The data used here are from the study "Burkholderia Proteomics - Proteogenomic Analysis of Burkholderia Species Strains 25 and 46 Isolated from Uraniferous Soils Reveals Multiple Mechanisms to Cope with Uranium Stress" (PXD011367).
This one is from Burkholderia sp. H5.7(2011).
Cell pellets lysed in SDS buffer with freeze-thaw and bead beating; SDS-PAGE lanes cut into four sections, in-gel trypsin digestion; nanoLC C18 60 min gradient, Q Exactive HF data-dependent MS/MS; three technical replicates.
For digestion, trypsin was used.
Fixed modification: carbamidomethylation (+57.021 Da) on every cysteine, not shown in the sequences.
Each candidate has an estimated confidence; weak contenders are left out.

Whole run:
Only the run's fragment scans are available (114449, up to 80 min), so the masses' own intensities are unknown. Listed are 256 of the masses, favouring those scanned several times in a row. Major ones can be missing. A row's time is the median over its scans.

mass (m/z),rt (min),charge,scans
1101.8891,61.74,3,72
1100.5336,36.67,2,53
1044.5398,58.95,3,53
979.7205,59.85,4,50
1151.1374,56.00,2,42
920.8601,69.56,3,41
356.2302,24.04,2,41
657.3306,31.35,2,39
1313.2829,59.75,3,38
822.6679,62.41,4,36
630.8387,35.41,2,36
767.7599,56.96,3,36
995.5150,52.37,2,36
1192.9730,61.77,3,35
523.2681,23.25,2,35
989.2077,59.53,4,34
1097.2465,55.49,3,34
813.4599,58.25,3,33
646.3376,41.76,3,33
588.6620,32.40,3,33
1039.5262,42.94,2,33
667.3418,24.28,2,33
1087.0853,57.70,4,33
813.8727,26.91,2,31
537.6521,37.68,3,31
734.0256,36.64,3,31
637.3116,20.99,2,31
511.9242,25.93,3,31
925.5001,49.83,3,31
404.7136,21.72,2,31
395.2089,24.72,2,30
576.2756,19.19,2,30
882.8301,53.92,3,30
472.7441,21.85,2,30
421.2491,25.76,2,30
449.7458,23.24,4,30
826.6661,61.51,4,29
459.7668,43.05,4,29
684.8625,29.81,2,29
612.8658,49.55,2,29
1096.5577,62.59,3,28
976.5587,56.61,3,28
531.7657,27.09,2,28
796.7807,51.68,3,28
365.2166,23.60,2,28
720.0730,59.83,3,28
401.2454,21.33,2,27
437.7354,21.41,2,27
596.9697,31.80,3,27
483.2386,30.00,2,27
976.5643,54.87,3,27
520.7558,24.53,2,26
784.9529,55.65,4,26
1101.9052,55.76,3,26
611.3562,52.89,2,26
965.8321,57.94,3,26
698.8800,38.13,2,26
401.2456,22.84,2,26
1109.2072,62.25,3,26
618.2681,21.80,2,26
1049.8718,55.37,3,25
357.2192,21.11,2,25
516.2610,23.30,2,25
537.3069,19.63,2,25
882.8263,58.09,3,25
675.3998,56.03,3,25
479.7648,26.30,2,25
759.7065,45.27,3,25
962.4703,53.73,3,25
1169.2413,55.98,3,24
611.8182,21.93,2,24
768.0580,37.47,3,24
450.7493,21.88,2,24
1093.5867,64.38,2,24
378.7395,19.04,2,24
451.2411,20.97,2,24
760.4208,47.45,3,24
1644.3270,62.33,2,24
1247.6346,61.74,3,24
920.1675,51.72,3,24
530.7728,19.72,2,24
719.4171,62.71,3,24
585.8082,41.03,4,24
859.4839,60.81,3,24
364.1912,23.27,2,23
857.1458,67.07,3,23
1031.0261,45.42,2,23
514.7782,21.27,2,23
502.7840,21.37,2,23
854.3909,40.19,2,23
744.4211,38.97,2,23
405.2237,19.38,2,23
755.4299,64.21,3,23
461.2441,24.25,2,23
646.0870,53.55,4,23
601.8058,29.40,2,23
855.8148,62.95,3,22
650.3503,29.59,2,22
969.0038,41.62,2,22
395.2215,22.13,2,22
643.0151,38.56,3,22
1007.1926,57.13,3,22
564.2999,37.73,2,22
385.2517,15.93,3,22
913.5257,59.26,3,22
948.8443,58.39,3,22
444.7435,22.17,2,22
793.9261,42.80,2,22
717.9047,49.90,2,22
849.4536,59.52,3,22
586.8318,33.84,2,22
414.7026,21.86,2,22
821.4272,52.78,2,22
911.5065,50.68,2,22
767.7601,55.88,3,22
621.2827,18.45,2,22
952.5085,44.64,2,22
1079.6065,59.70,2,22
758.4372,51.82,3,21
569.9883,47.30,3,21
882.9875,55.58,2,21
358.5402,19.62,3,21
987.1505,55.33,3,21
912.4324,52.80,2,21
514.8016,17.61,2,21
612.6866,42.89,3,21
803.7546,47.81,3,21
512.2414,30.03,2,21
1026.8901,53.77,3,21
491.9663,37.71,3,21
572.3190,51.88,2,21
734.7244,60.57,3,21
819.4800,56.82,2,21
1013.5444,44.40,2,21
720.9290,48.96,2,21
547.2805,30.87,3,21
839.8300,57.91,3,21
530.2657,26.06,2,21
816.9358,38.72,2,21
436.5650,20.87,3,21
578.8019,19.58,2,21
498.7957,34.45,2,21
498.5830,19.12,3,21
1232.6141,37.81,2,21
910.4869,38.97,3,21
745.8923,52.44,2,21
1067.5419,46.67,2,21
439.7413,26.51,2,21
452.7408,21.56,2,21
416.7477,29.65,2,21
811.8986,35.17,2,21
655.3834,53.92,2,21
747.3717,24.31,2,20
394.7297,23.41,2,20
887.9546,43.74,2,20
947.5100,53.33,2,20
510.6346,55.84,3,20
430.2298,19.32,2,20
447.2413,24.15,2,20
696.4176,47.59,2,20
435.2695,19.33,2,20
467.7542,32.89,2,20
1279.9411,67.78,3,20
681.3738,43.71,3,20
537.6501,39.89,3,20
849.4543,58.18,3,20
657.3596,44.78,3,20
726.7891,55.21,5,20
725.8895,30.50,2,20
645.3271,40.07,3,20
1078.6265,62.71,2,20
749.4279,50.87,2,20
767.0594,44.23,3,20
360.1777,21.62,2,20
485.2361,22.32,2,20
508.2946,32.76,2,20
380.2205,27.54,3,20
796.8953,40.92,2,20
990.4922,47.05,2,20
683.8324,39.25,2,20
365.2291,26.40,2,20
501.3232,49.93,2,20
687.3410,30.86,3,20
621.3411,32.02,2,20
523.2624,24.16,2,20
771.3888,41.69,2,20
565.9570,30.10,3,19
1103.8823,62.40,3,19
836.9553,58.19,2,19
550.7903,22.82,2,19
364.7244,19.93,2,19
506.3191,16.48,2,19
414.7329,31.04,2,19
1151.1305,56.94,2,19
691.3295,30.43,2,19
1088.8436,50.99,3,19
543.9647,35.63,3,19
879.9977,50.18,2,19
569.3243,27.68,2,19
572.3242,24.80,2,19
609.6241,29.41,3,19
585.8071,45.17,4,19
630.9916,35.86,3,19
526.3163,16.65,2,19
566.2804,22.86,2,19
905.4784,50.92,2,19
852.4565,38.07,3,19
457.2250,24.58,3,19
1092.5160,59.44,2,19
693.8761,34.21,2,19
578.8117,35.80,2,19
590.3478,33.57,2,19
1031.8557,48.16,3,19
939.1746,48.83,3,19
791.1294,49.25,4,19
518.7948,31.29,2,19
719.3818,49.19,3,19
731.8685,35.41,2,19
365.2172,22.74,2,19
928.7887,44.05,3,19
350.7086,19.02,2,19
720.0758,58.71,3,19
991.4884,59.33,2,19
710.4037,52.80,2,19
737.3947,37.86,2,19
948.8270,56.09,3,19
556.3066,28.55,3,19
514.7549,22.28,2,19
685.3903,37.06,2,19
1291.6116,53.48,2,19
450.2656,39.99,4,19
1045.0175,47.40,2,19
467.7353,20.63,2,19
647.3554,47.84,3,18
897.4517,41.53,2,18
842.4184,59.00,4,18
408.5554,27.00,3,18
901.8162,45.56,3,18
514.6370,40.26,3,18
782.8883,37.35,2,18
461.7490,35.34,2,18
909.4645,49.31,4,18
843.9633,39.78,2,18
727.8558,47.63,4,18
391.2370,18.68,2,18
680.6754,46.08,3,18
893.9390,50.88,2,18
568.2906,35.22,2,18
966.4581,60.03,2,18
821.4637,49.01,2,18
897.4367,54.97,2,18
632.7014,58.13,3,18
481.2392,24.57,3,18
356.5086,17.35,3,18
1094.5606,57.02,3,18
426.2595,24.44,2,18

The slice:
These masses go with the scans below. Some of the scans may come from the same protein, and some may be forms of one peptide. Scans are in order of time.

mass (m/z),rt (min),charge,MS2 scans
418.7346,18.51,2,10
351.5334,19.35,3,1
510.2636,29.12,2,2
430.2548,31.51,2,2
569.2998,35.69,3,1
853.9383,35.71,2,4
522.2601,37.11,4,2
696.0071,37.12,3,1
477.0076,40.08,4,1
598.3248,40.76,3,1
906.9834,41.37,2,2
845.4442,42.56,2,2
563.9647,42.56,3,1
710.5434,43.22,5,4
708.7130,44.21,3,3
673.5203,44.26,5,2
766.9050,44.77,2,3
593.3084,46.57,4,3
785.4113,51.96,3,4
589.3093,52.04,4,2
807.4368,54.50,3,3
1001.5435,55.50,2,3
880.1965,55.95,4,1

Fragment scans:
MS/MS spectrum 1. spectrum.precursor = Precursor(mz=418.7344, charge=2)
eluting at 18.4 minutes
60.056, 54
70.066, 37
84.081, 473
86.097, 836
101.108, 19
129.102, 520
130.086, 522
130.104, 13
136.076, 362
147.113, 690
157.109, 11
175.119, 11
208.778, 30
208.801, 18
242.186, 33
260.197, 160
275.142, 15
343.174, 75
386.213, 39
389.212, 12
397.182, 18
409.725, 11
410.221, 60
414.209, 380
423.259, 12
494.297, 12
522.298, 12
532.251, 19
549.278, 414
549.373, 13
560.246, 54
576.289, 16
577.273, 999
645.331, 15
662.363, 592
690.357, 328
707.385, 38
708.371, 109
Putative IDs:
1. RGEAYLK | confident
Annotation:
b5	577.273
immonium L/I	86.097
y1	147.113
a6	662.363
y1-NH3	130.086
y1-H2O	129.102
immonium K-NH3	84.081
a5	549.278
b4	414.209
immonium Y	136.076
b6	690.357
y2	260.197
b3	343.174
prec-NH3²⁺	410.221
b5-NH3	560.246
a4	386.213
y2-H2O	242.186
immonium K	101.108
b4-NH3	397.182
y4	494.297
y3	423.259

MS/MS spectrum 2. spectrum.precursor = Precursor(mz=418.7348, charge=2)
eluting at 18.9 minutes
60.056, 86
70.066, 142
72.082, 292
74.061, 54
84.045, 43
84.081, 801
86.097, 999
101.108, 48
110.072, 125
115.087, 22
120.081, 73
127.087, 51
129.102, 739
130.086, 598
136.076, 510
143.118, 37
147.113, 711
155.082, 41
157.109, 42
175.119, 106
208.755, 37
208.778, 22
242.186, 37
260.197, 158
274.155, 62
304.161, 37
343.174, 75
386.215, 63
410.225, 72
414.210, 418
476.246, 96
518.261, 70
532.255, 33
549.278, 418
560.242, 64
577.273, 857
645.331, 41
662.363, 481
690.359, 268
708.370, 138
The same precursor as scan 1. Shared peaks include scan 1's b3, b4, b5, b6, y1 and y2.
Putative IDs:
1. RGEAYLK | fairly confident
Annotation:
immonium L/I	86.097
b5	577.273
immonium K-NH3	84.081
y1-H2O	129.102
y1	147.113
y1-NH3	130.086
immonium Y	136.076
a6	662.363
b4	414.210
a5	549.278
b6	690.359
y2	260.197
b3	343.174
prec-NH3²⁺	410.225
b5-NH3	560.242
a4	386.215
immonium K	101.108
immonium E-H2O	84.045
y2-H2O	242.186

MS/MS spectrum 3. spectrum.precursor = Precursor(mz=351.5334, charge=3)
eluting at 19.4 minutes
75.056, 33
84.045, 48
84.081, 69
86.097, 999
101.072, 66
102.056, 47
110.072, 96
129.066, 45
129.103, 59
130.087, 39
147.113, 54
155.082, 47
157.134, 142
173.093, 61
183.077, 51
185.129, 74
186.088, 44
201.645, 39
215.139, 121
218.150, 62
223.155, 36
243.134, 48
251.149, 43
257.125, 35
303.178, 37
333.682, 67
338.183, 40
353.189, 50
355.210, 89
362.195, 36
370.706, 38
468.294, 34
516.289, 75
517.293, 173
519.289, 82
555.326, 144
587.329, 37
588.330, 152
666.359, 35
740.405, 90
Putative IDs:
1. HIVDADVRK | tentative
Annotation:
immonium L/I	86.097
immonium H	110.072
immonium K-NH3	84.081
y1-H2O	129.103
y1	147.113
b2	251.149
y3²⁺	201.645
y1-NH3	130.087
a2	223.155
Likely co-fragmented peptide: IEAGQSLHAK (3+, m/z 351.86): y2 218.150, b2 243.134, y3 355.210, y4 468.294, y5 555.326, y7 740.405

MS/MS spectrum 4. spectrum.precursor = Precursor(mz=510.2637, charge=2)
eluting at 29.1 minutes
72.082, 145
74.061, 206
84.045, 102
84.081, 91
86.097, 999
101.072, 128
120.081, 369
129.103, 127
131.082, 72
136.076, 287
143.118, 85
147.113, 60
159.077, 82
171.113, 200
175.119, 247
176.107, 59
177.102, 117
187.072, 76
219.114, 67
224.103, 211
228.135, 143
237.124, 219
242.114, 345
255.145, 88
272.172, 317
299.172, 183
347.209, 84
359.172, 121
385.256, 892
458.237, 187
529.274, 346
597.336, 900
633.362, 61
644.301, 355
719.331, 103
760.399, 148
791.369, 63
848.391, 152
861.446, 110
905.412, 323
Putative IDs:
1. GTTYPDPIR | confident
Annotation:
immonium L/I	86.097
y5	597.336
y3	385.256
b3-H2O	242.114
immonium Y	136.076
y1	175.119
immonium T	74.061
y5²⁺	299.172
y6	760.399
y7	861.446
b2	159.077
a2	131.082

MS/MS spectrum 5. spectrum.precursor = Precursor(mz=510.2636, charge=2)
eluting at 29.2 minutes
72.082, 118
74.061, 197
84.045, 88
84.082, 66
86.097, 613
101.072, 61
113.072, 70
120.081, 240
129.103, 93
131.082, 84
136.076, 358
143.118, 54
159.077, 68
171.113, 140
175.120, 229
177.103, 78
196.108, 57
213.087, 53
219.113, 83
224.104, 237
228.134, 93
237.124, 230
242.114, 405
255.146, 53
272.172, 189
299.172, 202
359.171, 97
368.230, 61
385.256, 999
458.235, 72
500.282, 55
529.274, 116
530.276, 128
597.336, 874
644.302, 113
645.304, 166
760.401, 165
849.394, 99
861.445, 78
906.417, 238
The same precursor as scan 4 and at about the same time. The peaks in common include that scan's b2, y1, y3, y5, y5²⁺, y6 and y7.
Putative IDs:
1. GTTYPDPIR | confident
Annotation:
y3	385.256
y5	597.336
immonium L/I	86.097
b3-H2O	242.114
immonium Y	136.076
y1	175.120
y5²⁺	299.172
immonium T	74.061
y6	760.401
a2	131.082
y7	861.445
b2	159.077
y3-NH3	368.230
y4	500.282
int. PD	213.087

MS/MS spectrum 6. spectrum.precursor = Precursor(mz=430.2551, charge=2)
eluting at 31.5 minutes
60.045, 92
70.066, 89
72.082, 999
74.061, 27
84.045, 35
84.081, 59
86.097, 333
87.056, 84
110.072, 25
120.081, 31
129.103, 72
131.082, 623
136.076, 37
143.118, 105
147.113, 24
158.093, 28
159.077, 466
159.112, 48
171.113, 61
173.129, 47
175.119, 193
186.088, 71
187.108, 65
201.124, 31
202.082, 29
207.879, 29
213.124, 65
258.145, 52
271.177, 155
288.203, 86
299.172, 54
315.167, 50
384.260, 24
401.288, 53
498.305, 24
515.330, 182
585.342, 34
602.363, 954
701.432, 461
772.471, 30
Putative IDs:
1. SAVSNLLR | confident
Annotation:
immonium V	72.082
y5	602.363
a2	131.082
b2	159.077
y6	701.432
immonium L/I	86.097
y1	175.119
y4	515.330
y2-NH3	271.177
int. AV-CO	143.118
a1	60.045
y2	288.203
immonium N	87.056
int. VS	187.108
int. AV	171.113
y3	401.288
b3	258.145
int. SNL	315.167
int. VS-CO	159.112
y5-NH3	585.342
y7	772.471
int. SN	202.082
y1-NH3	158.093
y3-NH3	384.260
y4-NH3	498.305

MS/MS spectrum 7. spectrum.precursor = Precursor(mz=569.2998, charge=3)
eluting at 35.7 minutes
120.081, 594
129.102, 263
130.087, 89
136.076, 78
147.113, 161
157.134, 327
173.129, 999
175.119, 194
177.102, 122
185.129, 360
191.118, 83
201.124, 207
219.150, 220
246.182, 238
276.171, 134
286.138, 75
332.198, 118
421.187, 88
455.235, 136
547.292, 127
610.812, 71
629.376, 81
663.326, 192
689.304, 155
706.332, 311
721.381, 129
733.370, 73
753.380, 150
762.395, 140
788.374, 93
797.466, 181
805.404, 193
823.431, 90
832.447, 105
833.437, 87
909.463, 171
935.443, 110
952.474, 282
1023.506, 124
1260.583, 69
Putative IDs:
1. TVADVM[Oxidation]QLVKDEDVK | fairly confident
Annotation:
a2	173.129
y1-H2O	129.102
y2	246.182
b2	201.124
y1	147.113
y13²⁺	753.380
y13-CH4SO²⁺	721.381
y7	832.447
y1-NH3	130.087
int. VAD	286.138
y6	733.370
y10²⁺	610.812

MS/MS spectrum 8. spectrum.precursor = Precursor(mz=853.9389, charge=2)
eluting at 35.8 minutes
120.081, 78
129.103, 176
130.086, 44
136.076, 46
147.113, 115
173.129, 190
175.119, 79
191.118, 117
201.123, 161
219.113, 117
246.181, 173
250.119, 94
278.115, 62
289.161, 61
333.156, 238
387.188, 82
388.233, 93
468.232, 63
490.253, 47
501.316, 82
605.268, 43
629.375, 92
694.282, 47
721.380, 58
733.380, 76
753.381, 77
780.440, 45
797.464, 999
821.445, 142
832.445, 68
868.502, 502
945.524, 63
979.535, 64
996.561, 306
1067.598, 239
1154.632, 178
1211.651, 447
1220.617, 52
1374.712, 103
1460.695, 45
Putative IDs:
1. TVADVM[Oxidation]QLVKDEDVK at M+1 | confident
Annotation:
a2	173.129
y1-H2O	129.103
y2	246.181
b2	201.123
prec-CH4SO²⁺	821.445
y1	147.113
b4	387.188
y13²⁺	753.381
y6	733.380
y7	832.445
y8	945.524
y13-CH4SO²⁺	721.380
y10	1220.617
y4	490.253
b13	1460.695
y1-NH3	130.086

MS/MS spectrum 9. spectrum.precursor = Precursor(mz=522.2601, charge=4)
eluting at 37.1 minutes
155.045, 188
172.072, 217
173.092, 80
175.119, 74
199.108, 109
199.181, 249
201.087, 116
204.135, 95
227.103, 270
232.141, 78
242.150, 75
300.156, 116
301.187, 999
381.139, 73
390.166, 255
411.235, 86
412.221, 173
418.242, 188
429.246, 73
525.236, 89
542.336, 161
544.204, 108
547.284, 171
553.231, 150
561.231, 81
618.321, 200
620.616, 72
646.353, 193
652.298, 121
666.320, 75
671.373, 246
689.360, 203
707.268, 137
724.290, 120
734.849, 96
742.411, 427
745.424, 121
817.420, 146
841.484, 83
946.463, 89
Putative IDs:
1. LLDEFHFTHEQAAESVGR | confident
Annotation:
a2	199.181
y7	689.360
b5	618.321
y4	418.242
y5	547.284
y8	817.420
b12²⁺	734.849
y9	946.463
y2	232.141
y12²⁺	666.320
y1	175.119
y16³⁺	620.616
Likely co-fragmented peptide: GNPEYYVAEIQPGK (3+, m/z 522.26): b2 172.072, y2 204.135, y3 301.187, y4 429.246, b5 561.231, y6 671.373, y7 742.411, y8 841.484

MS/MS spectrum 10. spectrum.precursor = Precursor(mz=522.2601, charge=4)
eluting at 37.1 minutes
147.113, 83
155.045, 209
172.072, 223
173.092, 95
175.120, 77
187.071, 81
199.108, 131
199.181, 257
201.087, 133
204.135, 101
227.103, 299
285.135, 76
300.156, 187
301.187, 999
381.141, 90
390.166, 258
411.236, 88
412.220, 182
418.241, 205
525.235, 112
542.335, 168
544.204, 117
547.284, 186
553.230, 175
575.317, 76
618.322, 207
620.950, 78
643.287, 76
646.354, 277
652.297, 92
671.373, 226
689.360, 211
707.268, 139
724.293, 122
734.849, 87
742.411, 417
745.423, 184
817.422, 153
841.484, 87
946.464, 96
The same precursor as scan 9 and at about the same time. The peaks in common include scan 9's b5, b12²⁺, y1, y4, y5, y7, y8 and y9.
Putative IDs:
1. LLDEFHFTHEQAAESVGR | fairly confident
Annotation:
a2	199.181
y7	689.360
b5	618.322
y4	418.241
y5	547.284
y8	817.422
y9	946.464
b12²⁺	734.849
y1	175.120
Likely co-fragmented peptide: GNPEYYVAEIQPGK (3+, m/z 522.26): y1 147.113, b2 172.072, y2 204.135, y3 301.187, y5 542.335, y6 671.373, b6 724.293, y7 742.411, y8 841.484

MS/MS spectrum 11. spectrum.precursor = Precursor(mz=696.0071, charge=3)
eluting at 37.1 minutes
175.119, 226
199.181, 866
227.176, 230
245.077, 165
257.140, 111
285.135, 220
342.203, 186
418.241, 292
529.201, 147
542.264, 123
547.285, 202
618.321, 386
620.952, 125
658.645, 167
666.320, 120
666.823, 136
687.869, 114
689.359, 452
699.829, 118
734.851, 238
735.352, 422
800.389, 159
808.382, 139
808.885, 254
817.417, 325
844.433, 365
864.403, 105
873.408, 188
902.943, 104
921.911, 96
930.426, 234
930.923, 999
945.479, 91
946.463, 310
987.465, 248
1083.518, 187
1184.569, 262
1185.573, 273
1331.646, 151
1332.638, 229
Same neutral mass as scan 9, at another charge and at about the same time. The peaks in common include scan 9's b12²⁺, y1, y4, y5, y7, y8, y9 and y12²⁺.
Putative IDs:
1. LLDEFHFTHEQAAESVGR | confident
Annotation:
a2	199.181
y7	689.359
b12²⁺ M+1	735.352
b5	618.321
y8	817.417
y9	946.463
y4	418.241
y11 M+1	1185.573
y11	1184.569
y14²⁺ M+1	808.885
b12²⁺	734.851
y16²⁺	930.426
b2	227.176
y1	175.119
int. FH	285.135
y5	547.285
y10	1083.518
b3	342.203
int. DE	245.077
y8-NH3	800.389
y12	1331.646
int. DEFH	529.201
y14²⁺	808.382
y12²⁺ M+1	666.823
y10²⁺	542.264
y12²⁺	666.320
int. FH-CO	257.140
y16-NH3²⁺	921.911

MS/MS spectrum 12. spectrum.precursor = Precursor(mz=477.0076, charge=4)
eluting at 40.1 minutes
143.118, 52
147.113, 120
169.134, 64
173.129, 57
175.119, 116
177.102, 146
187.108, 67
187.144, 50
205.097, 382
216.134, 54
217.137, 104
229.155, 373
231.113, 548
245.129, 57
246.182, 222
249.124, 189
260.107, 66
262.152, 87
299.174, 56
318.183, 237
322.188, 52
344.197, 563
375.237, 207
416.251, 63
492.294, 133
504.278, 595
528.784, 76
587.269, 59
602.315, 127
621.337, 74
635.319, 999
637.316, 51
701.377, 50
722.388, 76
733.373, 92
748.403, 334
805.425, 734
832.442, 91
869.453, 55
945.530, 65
Relative to scan 7, the neutral mass is about 199.12 Da heavier. Recurring here: scan 7's y1, y2, y6 and y7.
Putative IDs:
1. SKTVADVMQLVKDEDVK | confident
Annotation:
y2-NH3	229.155
y2	246.182
b6	602.315
y1	147.113
y6	733.373
y7	832.442
y9-NH3²⁺	528.784
y8	945.530
b4	416.251
y5-H2O	587.269
y6³⁺	245.129
b3-H2O	299.174
b2	216.134
b7	701.377

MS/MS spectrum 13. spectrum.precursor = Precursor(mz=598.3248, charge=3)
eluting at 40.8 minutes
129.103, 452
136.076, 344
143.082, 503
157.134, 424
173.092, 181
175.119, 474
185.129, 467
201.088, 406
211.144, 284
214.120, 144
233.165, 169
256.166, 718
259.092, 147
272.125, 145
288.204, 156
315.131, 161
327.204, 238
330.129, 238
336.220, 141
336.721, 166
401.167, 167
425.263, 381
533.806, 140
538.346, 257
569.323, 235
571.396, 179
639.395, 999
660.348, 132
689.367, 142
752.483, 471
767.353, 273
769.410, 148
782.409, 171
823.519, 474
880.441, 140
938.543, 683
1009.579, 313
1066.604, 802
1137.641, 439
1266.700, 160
Putative IDs:
1. AALAAEEAGADAITLHLR | confident
Annotation:
y5	639.395
y10	1066.604
b3	256.166
y8	938.543
b2	143.082
y7	823.519
y1	175.119
y6	752.483
int. AL	185.129
y11	1137.641
int. AL-CO	157.134
int. AE	201.088
y3	425.263
y9	1009.579
y4	538.346
int. AEE	330.129
b4	327.204
y11²⁺	569.323
int. AE-CO	173.092
int. AAEE	401.167
int. AGAD	315.131
y2	288.204
y15²⁺	769.410
int. EE	259.092
int. AAE	272.125
y13-H2O²⁺	689.367
y10²⁺	533.806

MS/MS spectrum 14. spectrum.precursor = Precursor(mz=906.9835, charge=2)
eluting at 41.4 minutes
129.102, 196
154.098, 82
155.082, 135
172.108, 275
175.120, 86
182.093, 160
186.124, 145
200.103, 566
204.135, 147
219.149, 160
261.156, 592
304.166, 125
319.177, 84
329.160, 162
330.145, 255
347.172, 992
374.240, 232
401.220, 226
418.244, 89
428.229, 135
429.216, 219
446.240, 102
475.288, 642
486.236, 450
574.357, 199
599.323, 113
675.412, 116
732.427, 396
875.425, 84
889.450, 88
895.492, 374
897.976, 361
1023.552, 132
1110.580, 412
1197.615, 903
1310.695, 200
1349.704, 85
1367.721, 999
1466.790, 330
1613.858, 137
Putative IDs:
1. M[Oxidation]IKNGTQHIASLRDGR | fairly confident
Annotation:
y3	347.172
b11	1197.615
b4-NH3	486.236
b10	1110.580
prec-H2O²⁺	897.976
b13	1466.790
y3-NH3	330.145
int. KNGT	401.220
b12	1310.695
y3-H2O	329.160
y5-NH3	599.323
y1	175.120

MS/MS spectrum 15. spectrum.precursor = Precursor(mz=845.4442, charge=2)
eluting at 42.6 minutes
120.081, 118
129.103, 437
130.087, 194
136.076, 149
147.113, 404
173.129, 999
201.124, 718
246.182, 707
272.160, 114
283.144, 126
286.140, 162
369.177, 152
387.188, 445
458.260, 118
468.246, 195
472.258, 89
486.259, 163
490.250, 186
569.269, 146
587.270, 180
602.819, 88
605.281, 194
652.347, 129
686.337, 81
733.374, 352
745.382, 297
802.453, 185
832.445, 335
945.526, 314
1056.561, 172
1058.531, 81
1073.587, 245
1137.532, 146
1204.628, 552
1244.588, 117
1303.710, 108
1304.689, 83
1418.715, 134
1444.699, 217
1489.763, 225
Relative to scan 7, this peptide measures about 16.00 Da lighter. Shared peaks include that scan's b2, y1, y2, y6 and y7. Moved by the same mass, divided by the ion's charge: scan 7's y10²⁺ to 602.819, y13²⁺ to 745.382.
Putative IDs:
1. TVADVMQLVKDEDVK | confident
Annotation:
a2	173.129
b2	201.124
y2	246.182
y10	1204.628
b4	387.188
y1-H2O	129.103
y1	147.113
y6	733.374
y7	832.445
y8	945.526
y13²⁺	745.382
y9	1073.587
y13	1489.763
b13	1444.699
b5-H2O	468.246
y1-NH3	130.087
y5	605.281
y4	490.250
y5-H2O	587.270
y9-NH3	1056.561
b5	486.259
int. VAD	286.140
b4-H2O	369.177
y12	1418.715
y11²⁺	652.347
a5	458.260
b3	272.160
y11	1303.710
int. VMQL	472.258
y10²⁺	602.819

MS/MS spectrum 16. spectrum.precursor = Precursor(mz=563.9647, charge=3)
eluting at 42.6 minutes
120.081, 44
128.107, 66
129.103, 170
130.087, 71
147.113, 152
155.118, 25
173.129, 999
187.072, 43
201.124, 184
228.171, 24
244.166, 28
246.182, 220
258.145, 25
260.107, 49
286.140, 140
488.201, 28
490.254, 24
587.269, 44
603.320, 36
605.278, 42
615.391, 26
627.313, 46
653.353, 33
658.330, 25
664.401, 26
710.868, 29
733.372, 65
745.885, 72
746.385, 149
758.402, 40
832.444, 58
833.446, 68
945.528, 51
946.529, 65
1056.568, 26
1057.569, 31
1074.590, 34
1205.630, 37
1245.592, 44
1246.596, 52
The same neutral mass as scan 15, at another charge and at about the same time. The peaks in common include scan 15's b2, y1, y2, y4, y5, y6, y7 and y8.
Putative IDs:
1. TVADVMQLVKDEDVK | confident
Annotation:
a2	173.129
y2	246.182
b2	201.124
y1-H2O	129.103
y1	147.113
int. VAD	286.140
y1-NH3	130.087
y6	733.372
y7	832.444
y8	945.528
int. MQ	260.107
y5-H2O	587.269
int. AD	187.072
y5	605.278
y9-NH3 M+1	1057.569
int. KDED	488.201
a3	244.166
y9-NH3	1056.568
y2-H2O	228.171
y4	490.254

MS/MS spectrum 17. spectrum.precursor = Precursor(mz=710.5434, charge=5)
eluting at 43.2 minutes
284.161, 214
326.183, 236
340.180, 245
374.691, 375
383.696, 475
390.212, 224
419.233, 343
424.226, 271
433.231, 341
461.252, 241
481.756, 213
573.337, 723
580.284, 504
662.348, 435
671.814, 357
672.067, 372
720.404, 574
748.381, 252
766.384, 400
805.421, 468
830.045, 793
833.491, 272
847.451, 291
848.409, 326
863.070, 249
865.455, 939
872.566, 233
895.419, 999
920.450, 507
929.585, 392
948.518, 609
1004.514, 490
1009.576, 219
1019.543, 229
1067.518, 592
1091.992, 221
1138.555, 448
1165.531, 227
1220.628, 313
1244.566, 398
Putative IDs:
1. GKEQHVSVPVSAFDEDKFESGHAFDGSSIAGWK | fairly confident
Annotation:
y25³⁺	895.419
b8	865.455
y23³⁺	830.045
y10	1067.518
y9	920.450
b5	580.284
b7²⁺	383.696
y8	805.421
y11	1138.555
b7	766.384
y23²⁺	1244.566
b7-H2O²⁺	374.691
b8²⁺	433.231
b8-H2O	847.451
b8-H2O²⁺	424.226
b7-H2O	748.381
y24³⁺	863.070
b6²⁺	340.180
y4	461.252
y21²⁺	1165.531
y3	390.212
y20²⁺	1091.992
int. SVP	284.161
b9²⁺	481.756

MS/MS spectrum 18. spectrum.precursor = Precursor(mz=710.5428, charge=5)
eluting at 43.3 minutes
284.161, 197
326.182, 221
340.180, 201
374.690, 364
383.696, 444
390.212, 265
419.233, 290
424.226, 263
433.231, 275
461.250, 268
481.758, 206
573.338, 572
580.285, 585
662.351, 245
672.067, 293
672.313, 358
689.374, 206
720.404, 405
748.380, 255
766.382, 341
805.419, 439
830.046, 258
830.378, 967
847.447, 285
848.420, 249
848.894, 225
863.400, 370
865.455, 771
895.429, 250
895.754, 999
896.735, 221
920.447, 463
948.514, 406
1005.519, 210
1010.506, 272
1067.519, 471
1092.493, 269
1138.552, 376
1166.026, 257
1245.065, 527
Same precursor as scan 17 and at about the same time. Shared peaks include that scan's b9²⁺, y3, y4, y8, y9, y10, y11 and y23³⁺.
Putative IDs:
1. GKEQHVSVPVSAFDEDKFESGHAFDGSSIAGWK | fairly confident
Annotation:
b8	865.455
b5	580.285
y10	1067.519
y9	920.447
b7²⁺	383.696
y8	805.419
y11	1138.552
b16²⁺	863.400
b7-H2O²⁺	374.690
b7	766.382
b8-H2O	847.447
b8²⁺	433.231
y4	461.250
y3	390.212
b8-H2O²⁺	424.226
y23³⁺	830.046
b7-H2O	748.380
b8-NH3	848.420
b9²⁺	481.758
b6²⁺	340.180
int. SVP	284.161

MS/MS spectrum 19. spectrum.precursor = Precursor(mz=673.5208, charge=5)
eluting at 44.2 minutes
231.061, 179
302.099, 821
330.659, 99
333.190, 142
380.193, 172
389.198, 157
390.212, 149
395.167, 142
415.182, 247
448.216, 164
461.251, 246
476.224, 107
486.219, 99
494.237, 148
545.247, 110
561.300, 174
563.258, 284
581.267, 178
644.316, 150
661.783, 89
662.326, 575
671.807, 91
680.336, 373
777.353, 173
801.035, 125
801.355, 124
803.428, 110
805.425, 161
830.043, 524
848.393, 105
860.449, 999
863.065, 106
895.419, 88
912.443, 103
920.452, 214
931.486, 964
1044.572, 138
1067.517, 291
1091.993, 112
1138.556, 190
Relative to scan 18, the neutral mass is about 185.11 Da lighter. Shared peaks include that scan's y3, y4, y8, y9, y10, y11 and y23³⁺. Moved by the same mass, divided by the ion's charge: that scan's b5 to 395.167 (b3 here), b7 to 581.267 (b5 here), b8 to 680.336 (b6 here), b9²⁺ to 389.198 (b7²⁺ here).
Putative IDs:
1. EQHVSVPVSAFDEDKFESGHAFDGSSIAGWK | confident
Annotation:
b6-H2O	662.326
y23³⁺	830.043
b6	680.336
y10	1067.517
b5-H2O	563.258
y4	461.251
y9	920.452
y11	1138.556
b5	581.267
y21³⁺	777.353
b7-H2O²⁺	380.193
y8	805.425
b7²⁺	389.198
y3	390.212
b4	494.237
b3	395.167
y2	333.190
y22³⁺	801.035
y20²⁺	1091.993
b4-H2O	476.224
y24³⁺	863.065
y16²⁺	848.393
y17²⁺	912.443
y25³⁺	895.419
Likely co-fragmented peptide: DDALAGELLDASR (2+, m/z 673.33): b2 231.061, b3 302.099, b4 415.182, y4 448.216, b5 486.219, y5 561.300, y7 803.428, y8 860.449, y9 931.486, y10 1044.572

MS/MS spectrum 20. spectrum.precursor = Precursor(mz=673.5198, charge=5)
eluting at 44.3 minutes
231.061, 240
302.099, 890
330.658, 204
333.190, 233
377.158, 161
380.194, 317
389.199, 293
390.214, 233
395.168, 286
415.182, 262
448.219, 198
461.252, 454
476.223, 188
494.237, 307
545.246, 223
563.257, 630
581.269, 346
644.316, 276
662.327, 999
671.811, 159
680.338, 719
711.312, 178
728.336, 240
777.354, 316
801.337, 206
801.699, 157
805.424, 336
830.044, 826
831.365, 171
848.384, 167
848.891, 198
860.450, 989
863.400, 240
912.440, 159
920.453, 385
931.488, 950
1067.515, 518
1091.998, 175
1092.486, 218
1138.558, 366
The same precursor as scan 19 and at about the same time. Recurring here: scan 19's y9, y10, y11, y16²⁺, y17²⁺, y20²⁺, y21³⁺ and y23³⁺.
Putative IDs:
1. EQHVSVPVSAFDEDKFESGHAFDGSSIAGWK | confident
Annotation:
b6-H2O	662.327
y23³⁺	830.044
b6	680.338
b5-H2O	563.257
y10	1067.515
y4	461.252
y9	920.453
y11	1138.558
b5	581.269
y8	805.424
b7-H2O²⁺	380.194
y21³⁺	777.354
b4	494.237
b7²⁺	389.199
b3	395.168
y20³⁺	728.336
y3	390.214
y2	333.190
y16²⁺ M+1	848.891
b4-H2O	476.223
y20²⁺	1091.998
y16²⁺	848.384
b3-H2O	377.158
y17²⁺	912.440
Likely co-fragmented peptide: DDALAGELLDASR (2+, m/z 673.33): b2 231.061, b3 302.099, b4 415.182, y4 448.219, y8 860.450, y9 931.488

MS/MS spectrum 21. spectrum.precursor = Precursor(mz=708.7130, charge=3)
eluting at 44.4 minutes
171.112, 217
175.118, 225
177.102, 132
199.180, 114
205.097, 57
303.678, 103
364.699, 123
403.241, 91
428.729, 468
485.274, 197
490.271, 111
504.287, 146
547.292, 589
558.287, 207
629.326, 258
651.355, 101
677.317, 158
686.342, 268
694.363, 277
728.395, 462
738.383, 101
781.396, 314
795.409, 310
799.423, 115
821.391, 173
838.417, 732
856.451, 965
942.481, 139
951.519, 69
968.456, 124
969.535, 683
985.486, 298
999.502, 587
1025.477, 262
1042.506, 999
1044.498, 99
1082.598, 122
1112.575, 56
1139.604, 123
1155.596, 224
Putative IDs: no confident match

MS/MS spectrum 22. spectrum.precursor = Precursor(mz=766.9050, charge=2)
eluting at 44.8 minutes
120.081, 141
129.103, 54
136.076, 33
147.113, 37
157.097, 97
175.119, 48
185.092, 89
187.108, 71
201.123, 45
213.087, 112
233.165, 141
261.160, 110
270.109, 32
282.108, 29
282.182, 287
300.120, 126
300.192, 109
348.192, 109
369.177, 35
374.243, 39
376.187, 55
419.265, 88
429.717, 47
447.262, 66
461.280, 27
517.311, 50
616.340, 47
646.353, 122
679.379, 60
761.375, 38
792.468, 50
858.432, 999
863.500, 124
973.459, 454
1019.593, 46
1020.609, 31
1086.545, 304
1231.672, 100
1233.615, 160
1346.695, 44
Putative IDs:
1. VSLFIDPDETQIR | confident
Annotation:
y7	858.432
y8	973.459
y9	1086.545
b3-H2O	282.182
y10	1233.615
immonium F	120.081
int. LF-CO	233.165
y5	646.353
int. DP	213.087
int. LF	261.160
b3	300.192
int. SLF	348.192
int. DP-CO	185.092
a4	419.265
b2	187.108
b4	447.262
int. FID	376.187
y4	517.311
y1	175.119
y7²⁺	429.717
int. SL	201.123
y11	1346.695
int. LFI	374.243
y6	761.375
int. SLFI	461.280

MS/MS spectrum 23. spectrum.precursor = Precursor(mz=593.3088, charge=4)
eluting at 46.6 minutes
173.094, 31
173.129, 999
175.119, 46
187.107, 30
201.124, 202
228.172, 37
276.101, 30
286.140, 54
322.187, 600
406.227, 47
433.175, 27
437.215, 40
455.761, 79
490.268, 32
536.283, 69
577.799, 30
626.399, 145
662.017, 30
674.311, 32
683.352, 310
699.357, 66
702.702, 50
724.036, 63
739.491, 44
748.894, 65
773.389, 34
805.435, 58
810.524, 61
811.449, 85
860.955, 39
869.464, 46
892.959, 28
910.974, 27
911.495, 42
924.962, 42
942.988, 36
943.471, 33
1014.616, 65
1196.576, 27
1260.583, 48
Relative to scan 7, this peptide measures about 664.33 Da heavier. The peaks in common include that scan's b2. Moved by the same mass, divided by the ion's charge: scan 7's y1 to 811.449 (y6 here), y10²⁺ to 942.988 (y15²⁺ here).
Putative IDs:
1. TVADVM[Oxidation]QLVKDEDVKFVDFR | confident
Annotation:
a2	173.129
y2	322.187
y5	683.352
b2	201.124
y6	811.449
y7²⁺	455.761
y4	536.283
y11²⁺	699.357
y12²⁺	748.894
y18³⁺	724.036
y13²⁺	805.435
int. VAD	286.140
y6²⁺	406.227
y14²⁺	869.464
y1	175.119
y3	437.215
y14-NH3²⁺	860.955
int. VK	228.172
y15²⁺	942.988
int. DVKF	490.268
int. M[Oxidation]Q	276.101
y9²⁺	577.799
y16³⁺	662.017
int. ADVM[Oxidation]	433.175

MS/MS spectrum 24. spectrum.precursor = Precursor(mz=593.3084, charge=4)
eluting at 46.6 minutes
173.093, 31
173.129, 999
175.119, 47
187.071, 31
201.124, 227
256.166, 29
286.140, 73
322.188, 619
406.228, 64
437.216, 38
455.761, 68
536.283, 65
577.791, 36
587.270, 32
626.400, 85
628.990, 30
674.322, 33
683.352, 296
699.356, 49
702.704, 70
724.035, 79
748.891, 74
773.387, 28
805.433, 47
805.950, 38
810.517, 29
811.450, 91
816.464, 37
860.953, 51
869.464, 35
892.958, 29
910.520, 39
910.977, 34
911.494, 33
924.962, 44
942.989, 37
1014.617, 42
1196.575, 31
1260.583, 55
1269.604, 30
Same precursor as scan 23 and at about the same time. The peaks in common include scan 23's y7²⁺, y9²⁺, y11²⁺, y12²⁺, y13²⁺, y14²⁺, y15²⁺ and y18³⁺.
Putative IDs:
1. TVADVM[Oxidation]QLVKDEDVKFVDFR | confident
Annotation:
a2	173.129
y2	322.188
y5	683.352
b2	201.124
y6	811.450
y18³⁺	724.035
y12²⁺	748.891
int. VAD	286.140
y7²⁺	455.761
y4	536.283
y6²⁺	406.228
y14-NH3²⁺	860.953
y11²⁺	699.356
y1	175.119
y13²⁺	805.433
y7	910.520
y3	437.216
y15²⁺	942.989
y9²⁺	577.791
y14²⁺	869.464
y15-CH4SO²⁺	910.977
int. AD	187.071
y15³⁺	628.990
y10	1269.604

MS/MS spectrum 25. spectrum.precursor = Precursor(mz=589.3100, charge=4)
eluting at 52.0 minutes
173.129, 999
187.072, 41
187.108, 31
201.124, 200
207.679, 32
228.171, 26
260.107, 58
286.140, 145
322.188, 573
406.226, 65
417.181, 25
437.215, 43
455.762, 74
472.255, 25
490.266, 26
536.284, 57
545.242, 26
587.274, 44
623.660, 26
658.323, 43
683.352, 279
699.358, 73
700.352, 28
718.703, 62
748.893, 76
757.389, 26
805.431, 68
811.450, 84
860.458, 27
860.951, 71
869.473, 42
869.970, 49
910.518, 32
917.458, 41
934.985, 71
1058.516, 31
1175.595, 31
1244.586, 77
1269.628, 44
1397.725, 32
Relative to scan 24, the neutral mass is about 15.99 Da lighter. Recurring here: that scan's y5, y6, y6²⁺, y7, y7²⁺, y11²⁺, y12²⁺ and y13²⁺. Moved by the same mass, divided by the ion's charge: that scan's y15²⁺ to 934.985, y15³⁺ to 623.660, y18³⁺ to 718.703.
Putative IDs:
1. TVADVMQLVKDEDVKFVDFR | confident
Annotation:
a2	173.129
y2	322.188
y5	683.352
b2	201.124
int. VAD	286.140
y6	811.450
y12²⁺	748.893
y7²⁺	455.762
y11²⁺	699.358
y15²⁺	934.985
y14-NH3²⁺	860.951
y13²⁺	805.431
y6²⁺	406.226
y18³⁺	718.703
int. MQ	260.107
y4	536.284
y3	437.215
int. AD	187.072
y7	910.518
y14-H2O²⁺	860.458
y15³⁺	623.660
int. VK	228.171
int. DVKF	490.266
int. ADVM	417.181

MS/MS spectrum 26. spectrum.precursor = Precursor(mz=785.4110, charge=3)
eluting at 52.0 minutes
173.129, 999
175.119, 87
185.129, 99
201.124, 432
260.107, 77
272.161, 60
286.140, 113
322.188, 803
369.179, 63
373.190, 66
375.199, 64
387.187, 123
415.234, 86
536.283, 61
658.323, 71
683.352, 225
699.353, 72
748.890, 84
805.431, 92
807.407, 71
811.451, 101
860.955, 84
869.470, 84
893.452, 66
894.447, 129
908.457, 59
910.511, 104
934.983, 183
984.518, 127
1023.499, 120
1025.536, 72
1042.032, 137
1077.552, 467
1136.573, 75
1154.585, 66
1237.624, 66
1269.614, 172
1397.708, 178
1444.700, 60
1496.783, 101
The same neutral mass as scan 25, in a different charge state and at about the same time. Shared peaks include scan 25's y4, y5, y6, y7, y11²⁺, y12²⁺, y13²⁺ and y15²⁺.
Putative IDs:
1. TVADVMQLVKDEDVKFVDFR | confident
Annotation:
a2	173.129
y2	322.188
y18²⁺	1077.552
b2	201.124
y5	683.352
y15²⁺	934.983
y11	1397.708
y10	1269.614
y17²⁺	1042.032
y16²⁺	984.518
b4	387.187
int. VAD	286.140
y7	910.511
y6	811.451
y12	1496.783
y13²⁺	805.431
y1	175.119
y14²⁺	869.470
y14-NH3²⁺	860.955
y12²⁺	748.890
int. MQ	260.107
y9-H2O	1136.573
y8	1025.536
y11²⁺	699.353
y9	1154.585
int. MQL	373.190
b4-H2O	369.179
y4	536.283
b3	272.161
b13	1444.700

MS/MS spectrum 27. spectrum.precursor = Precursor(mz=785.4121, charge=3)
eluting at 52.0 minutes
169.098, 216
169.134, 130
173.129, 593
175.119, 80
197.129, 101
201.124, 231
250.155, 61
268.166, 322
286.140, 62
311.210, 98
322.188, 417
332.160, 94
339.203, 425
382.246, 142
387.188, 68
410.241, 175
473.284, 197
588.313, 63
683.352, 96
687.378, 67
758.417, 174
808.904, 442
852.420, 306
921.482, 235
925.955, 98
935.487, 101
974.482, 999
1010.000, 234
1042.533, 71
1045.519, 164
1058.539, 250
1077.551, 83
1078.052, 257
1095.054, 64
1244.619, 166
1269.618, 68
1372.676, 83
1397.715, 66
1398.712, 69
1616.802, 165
The same precursor as scan 26 and at about the same time. The peaks in common include scan 26's b2, b4, y1, y2, y5, y10, y11 and y18²⁺.
Putative IDs:
1. TVADVMQLVKDEDVKFVDFR | fairly confident
Annotation:
a2	173.129
y2	322.188
b2	201.124
y5	683.352
y18²⁺	1077.551
y1	175.119
y11 M+1	1398.712
y10	1269.618
b4	387.188
y11	1397.715
int. VAD	286.140

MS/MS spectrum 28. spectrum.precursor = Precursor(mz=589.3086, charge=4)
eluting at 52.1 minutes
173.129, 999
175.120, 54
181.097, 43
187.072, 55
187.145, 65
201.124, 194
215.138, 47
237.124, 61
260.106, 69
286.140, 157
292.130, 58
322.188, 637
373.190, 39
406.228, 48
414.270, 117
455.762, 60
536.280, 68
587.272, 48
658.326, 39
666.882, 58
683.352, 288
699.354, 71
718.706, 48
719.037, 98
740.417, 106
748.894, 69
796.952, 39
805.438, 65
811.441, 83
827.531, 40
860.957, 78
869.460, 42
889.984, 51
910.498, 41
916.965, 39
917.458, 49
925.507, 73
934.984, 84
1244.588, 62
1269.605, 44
Same precursor as scan 25 and at about the same time. Recurring here: that scan's y6²⁺, y7, y7²⁺, y11²⁺, y12²⁺, y13²⁺, y15²⁺ and y18³⁺.
Putative IDs:
1. TVADVMQLVKDEDVKFVDFR | confident
Annotation:
a2	173.129
y2	322.188
y5	683.352
b2	201.124
int. VAD	286.140
y18³⁺ M+1	719.037
y15²⁺	934.984
y6	811.441
y14-NH3²⁺	860.957
y11²⁺	699.354
int. MQ	260.106
y12²⁺	748.894
y4	536.280
y13²⁺	805.438
y7²⁺	455.762
int. AD	187.072
y1	175.120
y6²⁺	406.228
y18³⁺	718.706
y10	1269.605
y14²⁺	869.460
y7	910.498
int. MQL	373.190

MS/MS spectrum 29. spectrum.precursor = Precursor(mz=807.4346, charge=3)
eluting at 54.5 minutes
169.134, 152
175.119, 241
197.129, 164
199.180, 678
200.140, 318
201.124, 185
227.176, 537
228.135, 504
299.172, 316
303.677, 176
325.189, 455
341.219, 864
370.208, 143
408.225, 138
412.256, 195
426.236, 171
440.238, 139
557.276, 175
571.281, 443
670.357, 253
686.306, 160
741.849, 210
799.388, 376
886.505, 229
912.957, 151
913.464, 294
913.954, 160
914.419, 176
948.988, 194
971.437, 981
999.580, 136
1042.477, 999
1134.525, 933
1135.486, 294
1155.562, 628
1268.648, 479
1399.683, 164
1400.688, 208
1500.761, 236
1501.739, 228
Putative IDs:
1. LLNLAAPVQTMLLAGDLDMGHAR | confident
Annotation:
y10	1042.477
y9	971.437
b3	341.219
a2	199.180
y11	1155.562
b2	227.176
int. LN	228.135
y12	1268.648
int. PVQ	325.189
y5	571.281
y7	799.388
int. LN-CO	200.140
int. NLA	299.172
y17²⁺ M+1	913.464
int. PVQTML	670.357
y1	175.119
y13 M+1	1400.688
int. LNLA	412.256
y8	914.419
int. PVQTM	557.276
int. PVQT	426.236
y13	1399.683
int. PV	197.129
y6	686.306
int. PV-CO	169.134
y17²⁺	912.957
int. NLAA	370.208
y4	440.238

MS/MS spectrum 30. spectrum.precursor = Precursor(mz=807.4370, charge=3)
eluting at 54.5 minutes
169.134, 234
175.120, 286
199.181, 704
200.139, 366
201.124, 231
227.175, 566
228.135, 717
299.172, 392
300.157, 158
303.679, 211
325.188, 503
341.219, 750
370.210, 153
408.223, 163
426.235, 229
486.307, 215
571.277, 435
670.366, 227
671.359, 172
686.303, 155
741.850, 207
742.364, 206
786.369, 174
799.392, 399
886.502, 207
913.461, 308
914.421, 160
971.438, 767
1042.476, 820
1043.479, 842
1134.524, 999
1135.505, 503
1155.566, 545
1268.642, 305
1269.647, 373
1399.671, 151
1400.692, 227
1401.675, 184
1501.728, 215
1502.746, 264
The same precursor as scan 29 and at about the same time. The peaks in common include scan 29's y6, y7, y8, y9, y10, y11, y12 and y13.
Putative IDs:
1. LLNLAAPVQTMLLAGDLDMGHAR | confident
Annotation:
y10 M+1	1043.479
y10	1042.476
y9	971.438
b3	341.219
int. LN	228.135
a2	199.181
b2	227.175
y11	1155.566
int. PVQ	325.188
y5	571.277
y7	799.392
int. NLA	299.172
y12 M+1	1269.647
int. LN-CO	200.139
y12	1268.642
y1	175.120
int. PVQT	426.235
y14-NH3²⁺	742.364
y8	914.421
y6	686.303
int. NLAA	370.210
y13	1399.671

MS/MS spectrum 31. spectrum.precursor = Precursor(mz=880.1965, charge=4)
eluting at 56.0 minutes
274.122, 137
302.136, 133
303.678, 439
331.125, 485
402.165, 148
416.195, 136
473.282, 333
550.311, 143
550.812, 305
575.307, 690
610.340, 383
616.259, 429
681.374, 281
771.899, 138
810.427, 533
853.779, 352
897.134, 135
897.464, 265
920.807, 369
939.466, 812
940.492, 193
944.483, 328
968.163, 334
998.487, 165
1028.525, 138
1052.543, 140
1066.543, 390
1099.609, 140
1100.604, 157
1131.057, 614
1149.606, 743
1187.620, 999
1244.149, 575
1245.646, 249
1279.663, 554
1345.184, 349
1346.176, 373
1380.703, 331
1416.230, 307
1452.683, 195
Putative IDs:
1. DVSDQAAAAMALIENIQREDLNPLEEAHGIQR | confident
Annotation:
y20²⁺	1187.620
y8	939.466
y10	1149.606
y10²⁺	575.307
y19²⁺	1131.057
y21²⁺	1244.149
y22²⁺	1279.663
y7	810.427
int. SDQ	331.125
b6	616.259
y18²⁺	1066.543
y5	610.340
b25-NH3²⁺	1346.176
y24³⁺	920.807
y23²⁺	1345.184
y26³⁺	968.163
y4	473.282
y24²⁺	1380.703
y25³⁺	944.483
y25²⁺	1416.230
y6	681.374
y23³⁺ M+1	897.464
y11-H2O	1245.646
y9	1052.543
int. AAM	274.122
y23³⁺	897.134
b3	302.136

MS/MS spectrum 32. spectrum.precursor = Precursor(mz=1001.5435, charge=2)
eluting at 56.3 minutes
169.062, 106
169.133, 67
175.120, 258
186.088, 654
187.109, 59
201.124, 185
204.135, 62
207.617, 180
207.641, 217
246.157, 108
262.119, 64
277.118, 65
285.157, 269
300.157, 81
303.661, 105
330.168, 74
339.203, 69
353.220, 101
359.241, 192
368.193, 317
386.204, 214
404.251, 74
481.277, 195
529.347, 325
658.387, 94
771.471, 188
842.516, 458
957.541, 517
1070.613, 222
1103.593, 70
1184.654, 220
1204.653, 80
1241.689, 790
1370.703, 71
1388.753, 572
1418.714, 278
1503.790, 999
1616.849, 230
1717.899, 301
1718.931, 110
Putative IDs:
1. GQVTIDFGNLDALEGILAR | confident
Annotation:
y14	1503.790
y12	1241.689
b2	186.088
y13	1388.753
y9	957.541
y8	842.516
y5	529.347
b4-H2O	368.193
y16	1717.899
b3	285.157
y1	175.120
y15	1616.849
y10	1070.613
y11	1184.654
b4	386.204
b5-H2O	481.277
y3	359.241
y7	771.471
int. VT	201.124
y2	246.157
b2-NH3	169.062
y6	658.387
int. LDA	300.157
int. TID	330.168

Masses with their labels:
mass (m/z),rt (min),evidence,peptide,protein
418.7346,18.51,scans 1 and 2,RGEAYLK,glnA
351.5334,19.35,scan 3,HIVDADVRK (only a guess),"pdxJ, if the peptide is right"
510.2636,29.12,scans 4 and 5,GTTYPDPIR,pdxJ
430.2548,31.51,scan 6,SAVSNLLR,Chromosome partitioning protein ParB (A0A1B4LGP2)
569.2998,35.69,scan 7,TVADVM[Oxidation]QLVKDEDVK,glnA
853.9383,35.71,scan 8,TVADVM[Oxidation]QLVKDEDVK at M+1,glnA
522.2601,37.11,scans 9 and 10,LLDEFHFTHEQAAESVGR,Chromosome partitioning protein ParB (A0A1B4LGP2)
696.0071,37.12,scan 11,LLDEFHFTHEQAAESVGR,Chromosome partitioning protein ParB (A0A1B4LGP2)
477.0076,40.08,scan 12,SKTVADVMQLVKDEDVK,glnA
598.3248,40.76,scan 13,AALAAEEAGADAITLHLR,pdxJ
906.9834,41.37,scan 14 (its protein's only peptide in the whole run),M[Oxidation]IKNGTQHIASLRDGR,4-hydroxyphenylacetate 3-monooxygenase (A0ABM6P8E9) (rests on one peptide)
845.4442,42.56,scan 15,TVADVMQLVKDEDVK,glnA
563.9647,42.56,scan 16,TVADVMQLVKDEDVK,glnA
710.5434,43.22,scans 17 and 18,GKEQHVSVPVSAFDEDKFESGHAFDGSSIAGWK,glnA
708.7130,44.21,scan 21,unassigned,-
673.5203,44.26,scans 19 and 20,EQHVSVPVSAFDEDKFESGHAFDGSSIAGWK,glnA
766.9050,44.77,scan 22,VSLFIDPDETQIR,pdxJ
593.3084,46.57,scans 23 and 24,TVADVM[Oxidation]QLVKDEDVKFVDFR,glnA
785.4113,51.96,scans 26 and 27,TVADVMQLVKDEDVKFVDFR,glnA
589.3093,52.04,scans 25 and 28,TVADVMQLVKDEDVKFVDFR,glnA
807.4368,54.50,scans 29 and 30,LLNLAAPVQTMLLAGDLDMGHAR,Chromosome partitioning protein ParB (A0A1B4LGP2)
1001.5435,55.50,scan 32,GQVTIDFGNLDALEGILAR,Chromosome partitioning protein ParB (A0A1B4LGP2)
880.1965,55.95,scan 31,DVSDQAAAAMALIENIQREDLNPLEEAHGIQR,Chromosome partitioning protein ParB (A0A1B4LGP2)

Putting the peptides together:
- Scans 1, 2, 7, 8, 12, 15, 16, 17, 18, 19, 20, 23, 24, 25, 26, 27 and 28: 6 peptides of Glutamine synthetase (glnA, A0A2S8IMW0, Burkholderia cepacia). These scans cover residues 2-23, 29-61 and 113-119 of its 471 residues.
- Scans 4, 5, 13 and 22: 3 peptides of Pyridoxine 5'-phosphate synthase (pdxJ, A0A8I1AXV1, Burkholderia cepacia). These scans cover residues 28-54 and 137-149 of its 258 residues. Scan 3 may belong here too.
- Scans 6, 9, 10, 11, 29, 30, 31 and 32: 5 peptides of Chromosome partitioning protein ParB (WJ35_10885, A0A1B4LGP2, Burkholderia ubonensis). These scans cover residues 110-159, 162-192 and 270-288 of its 297 residues.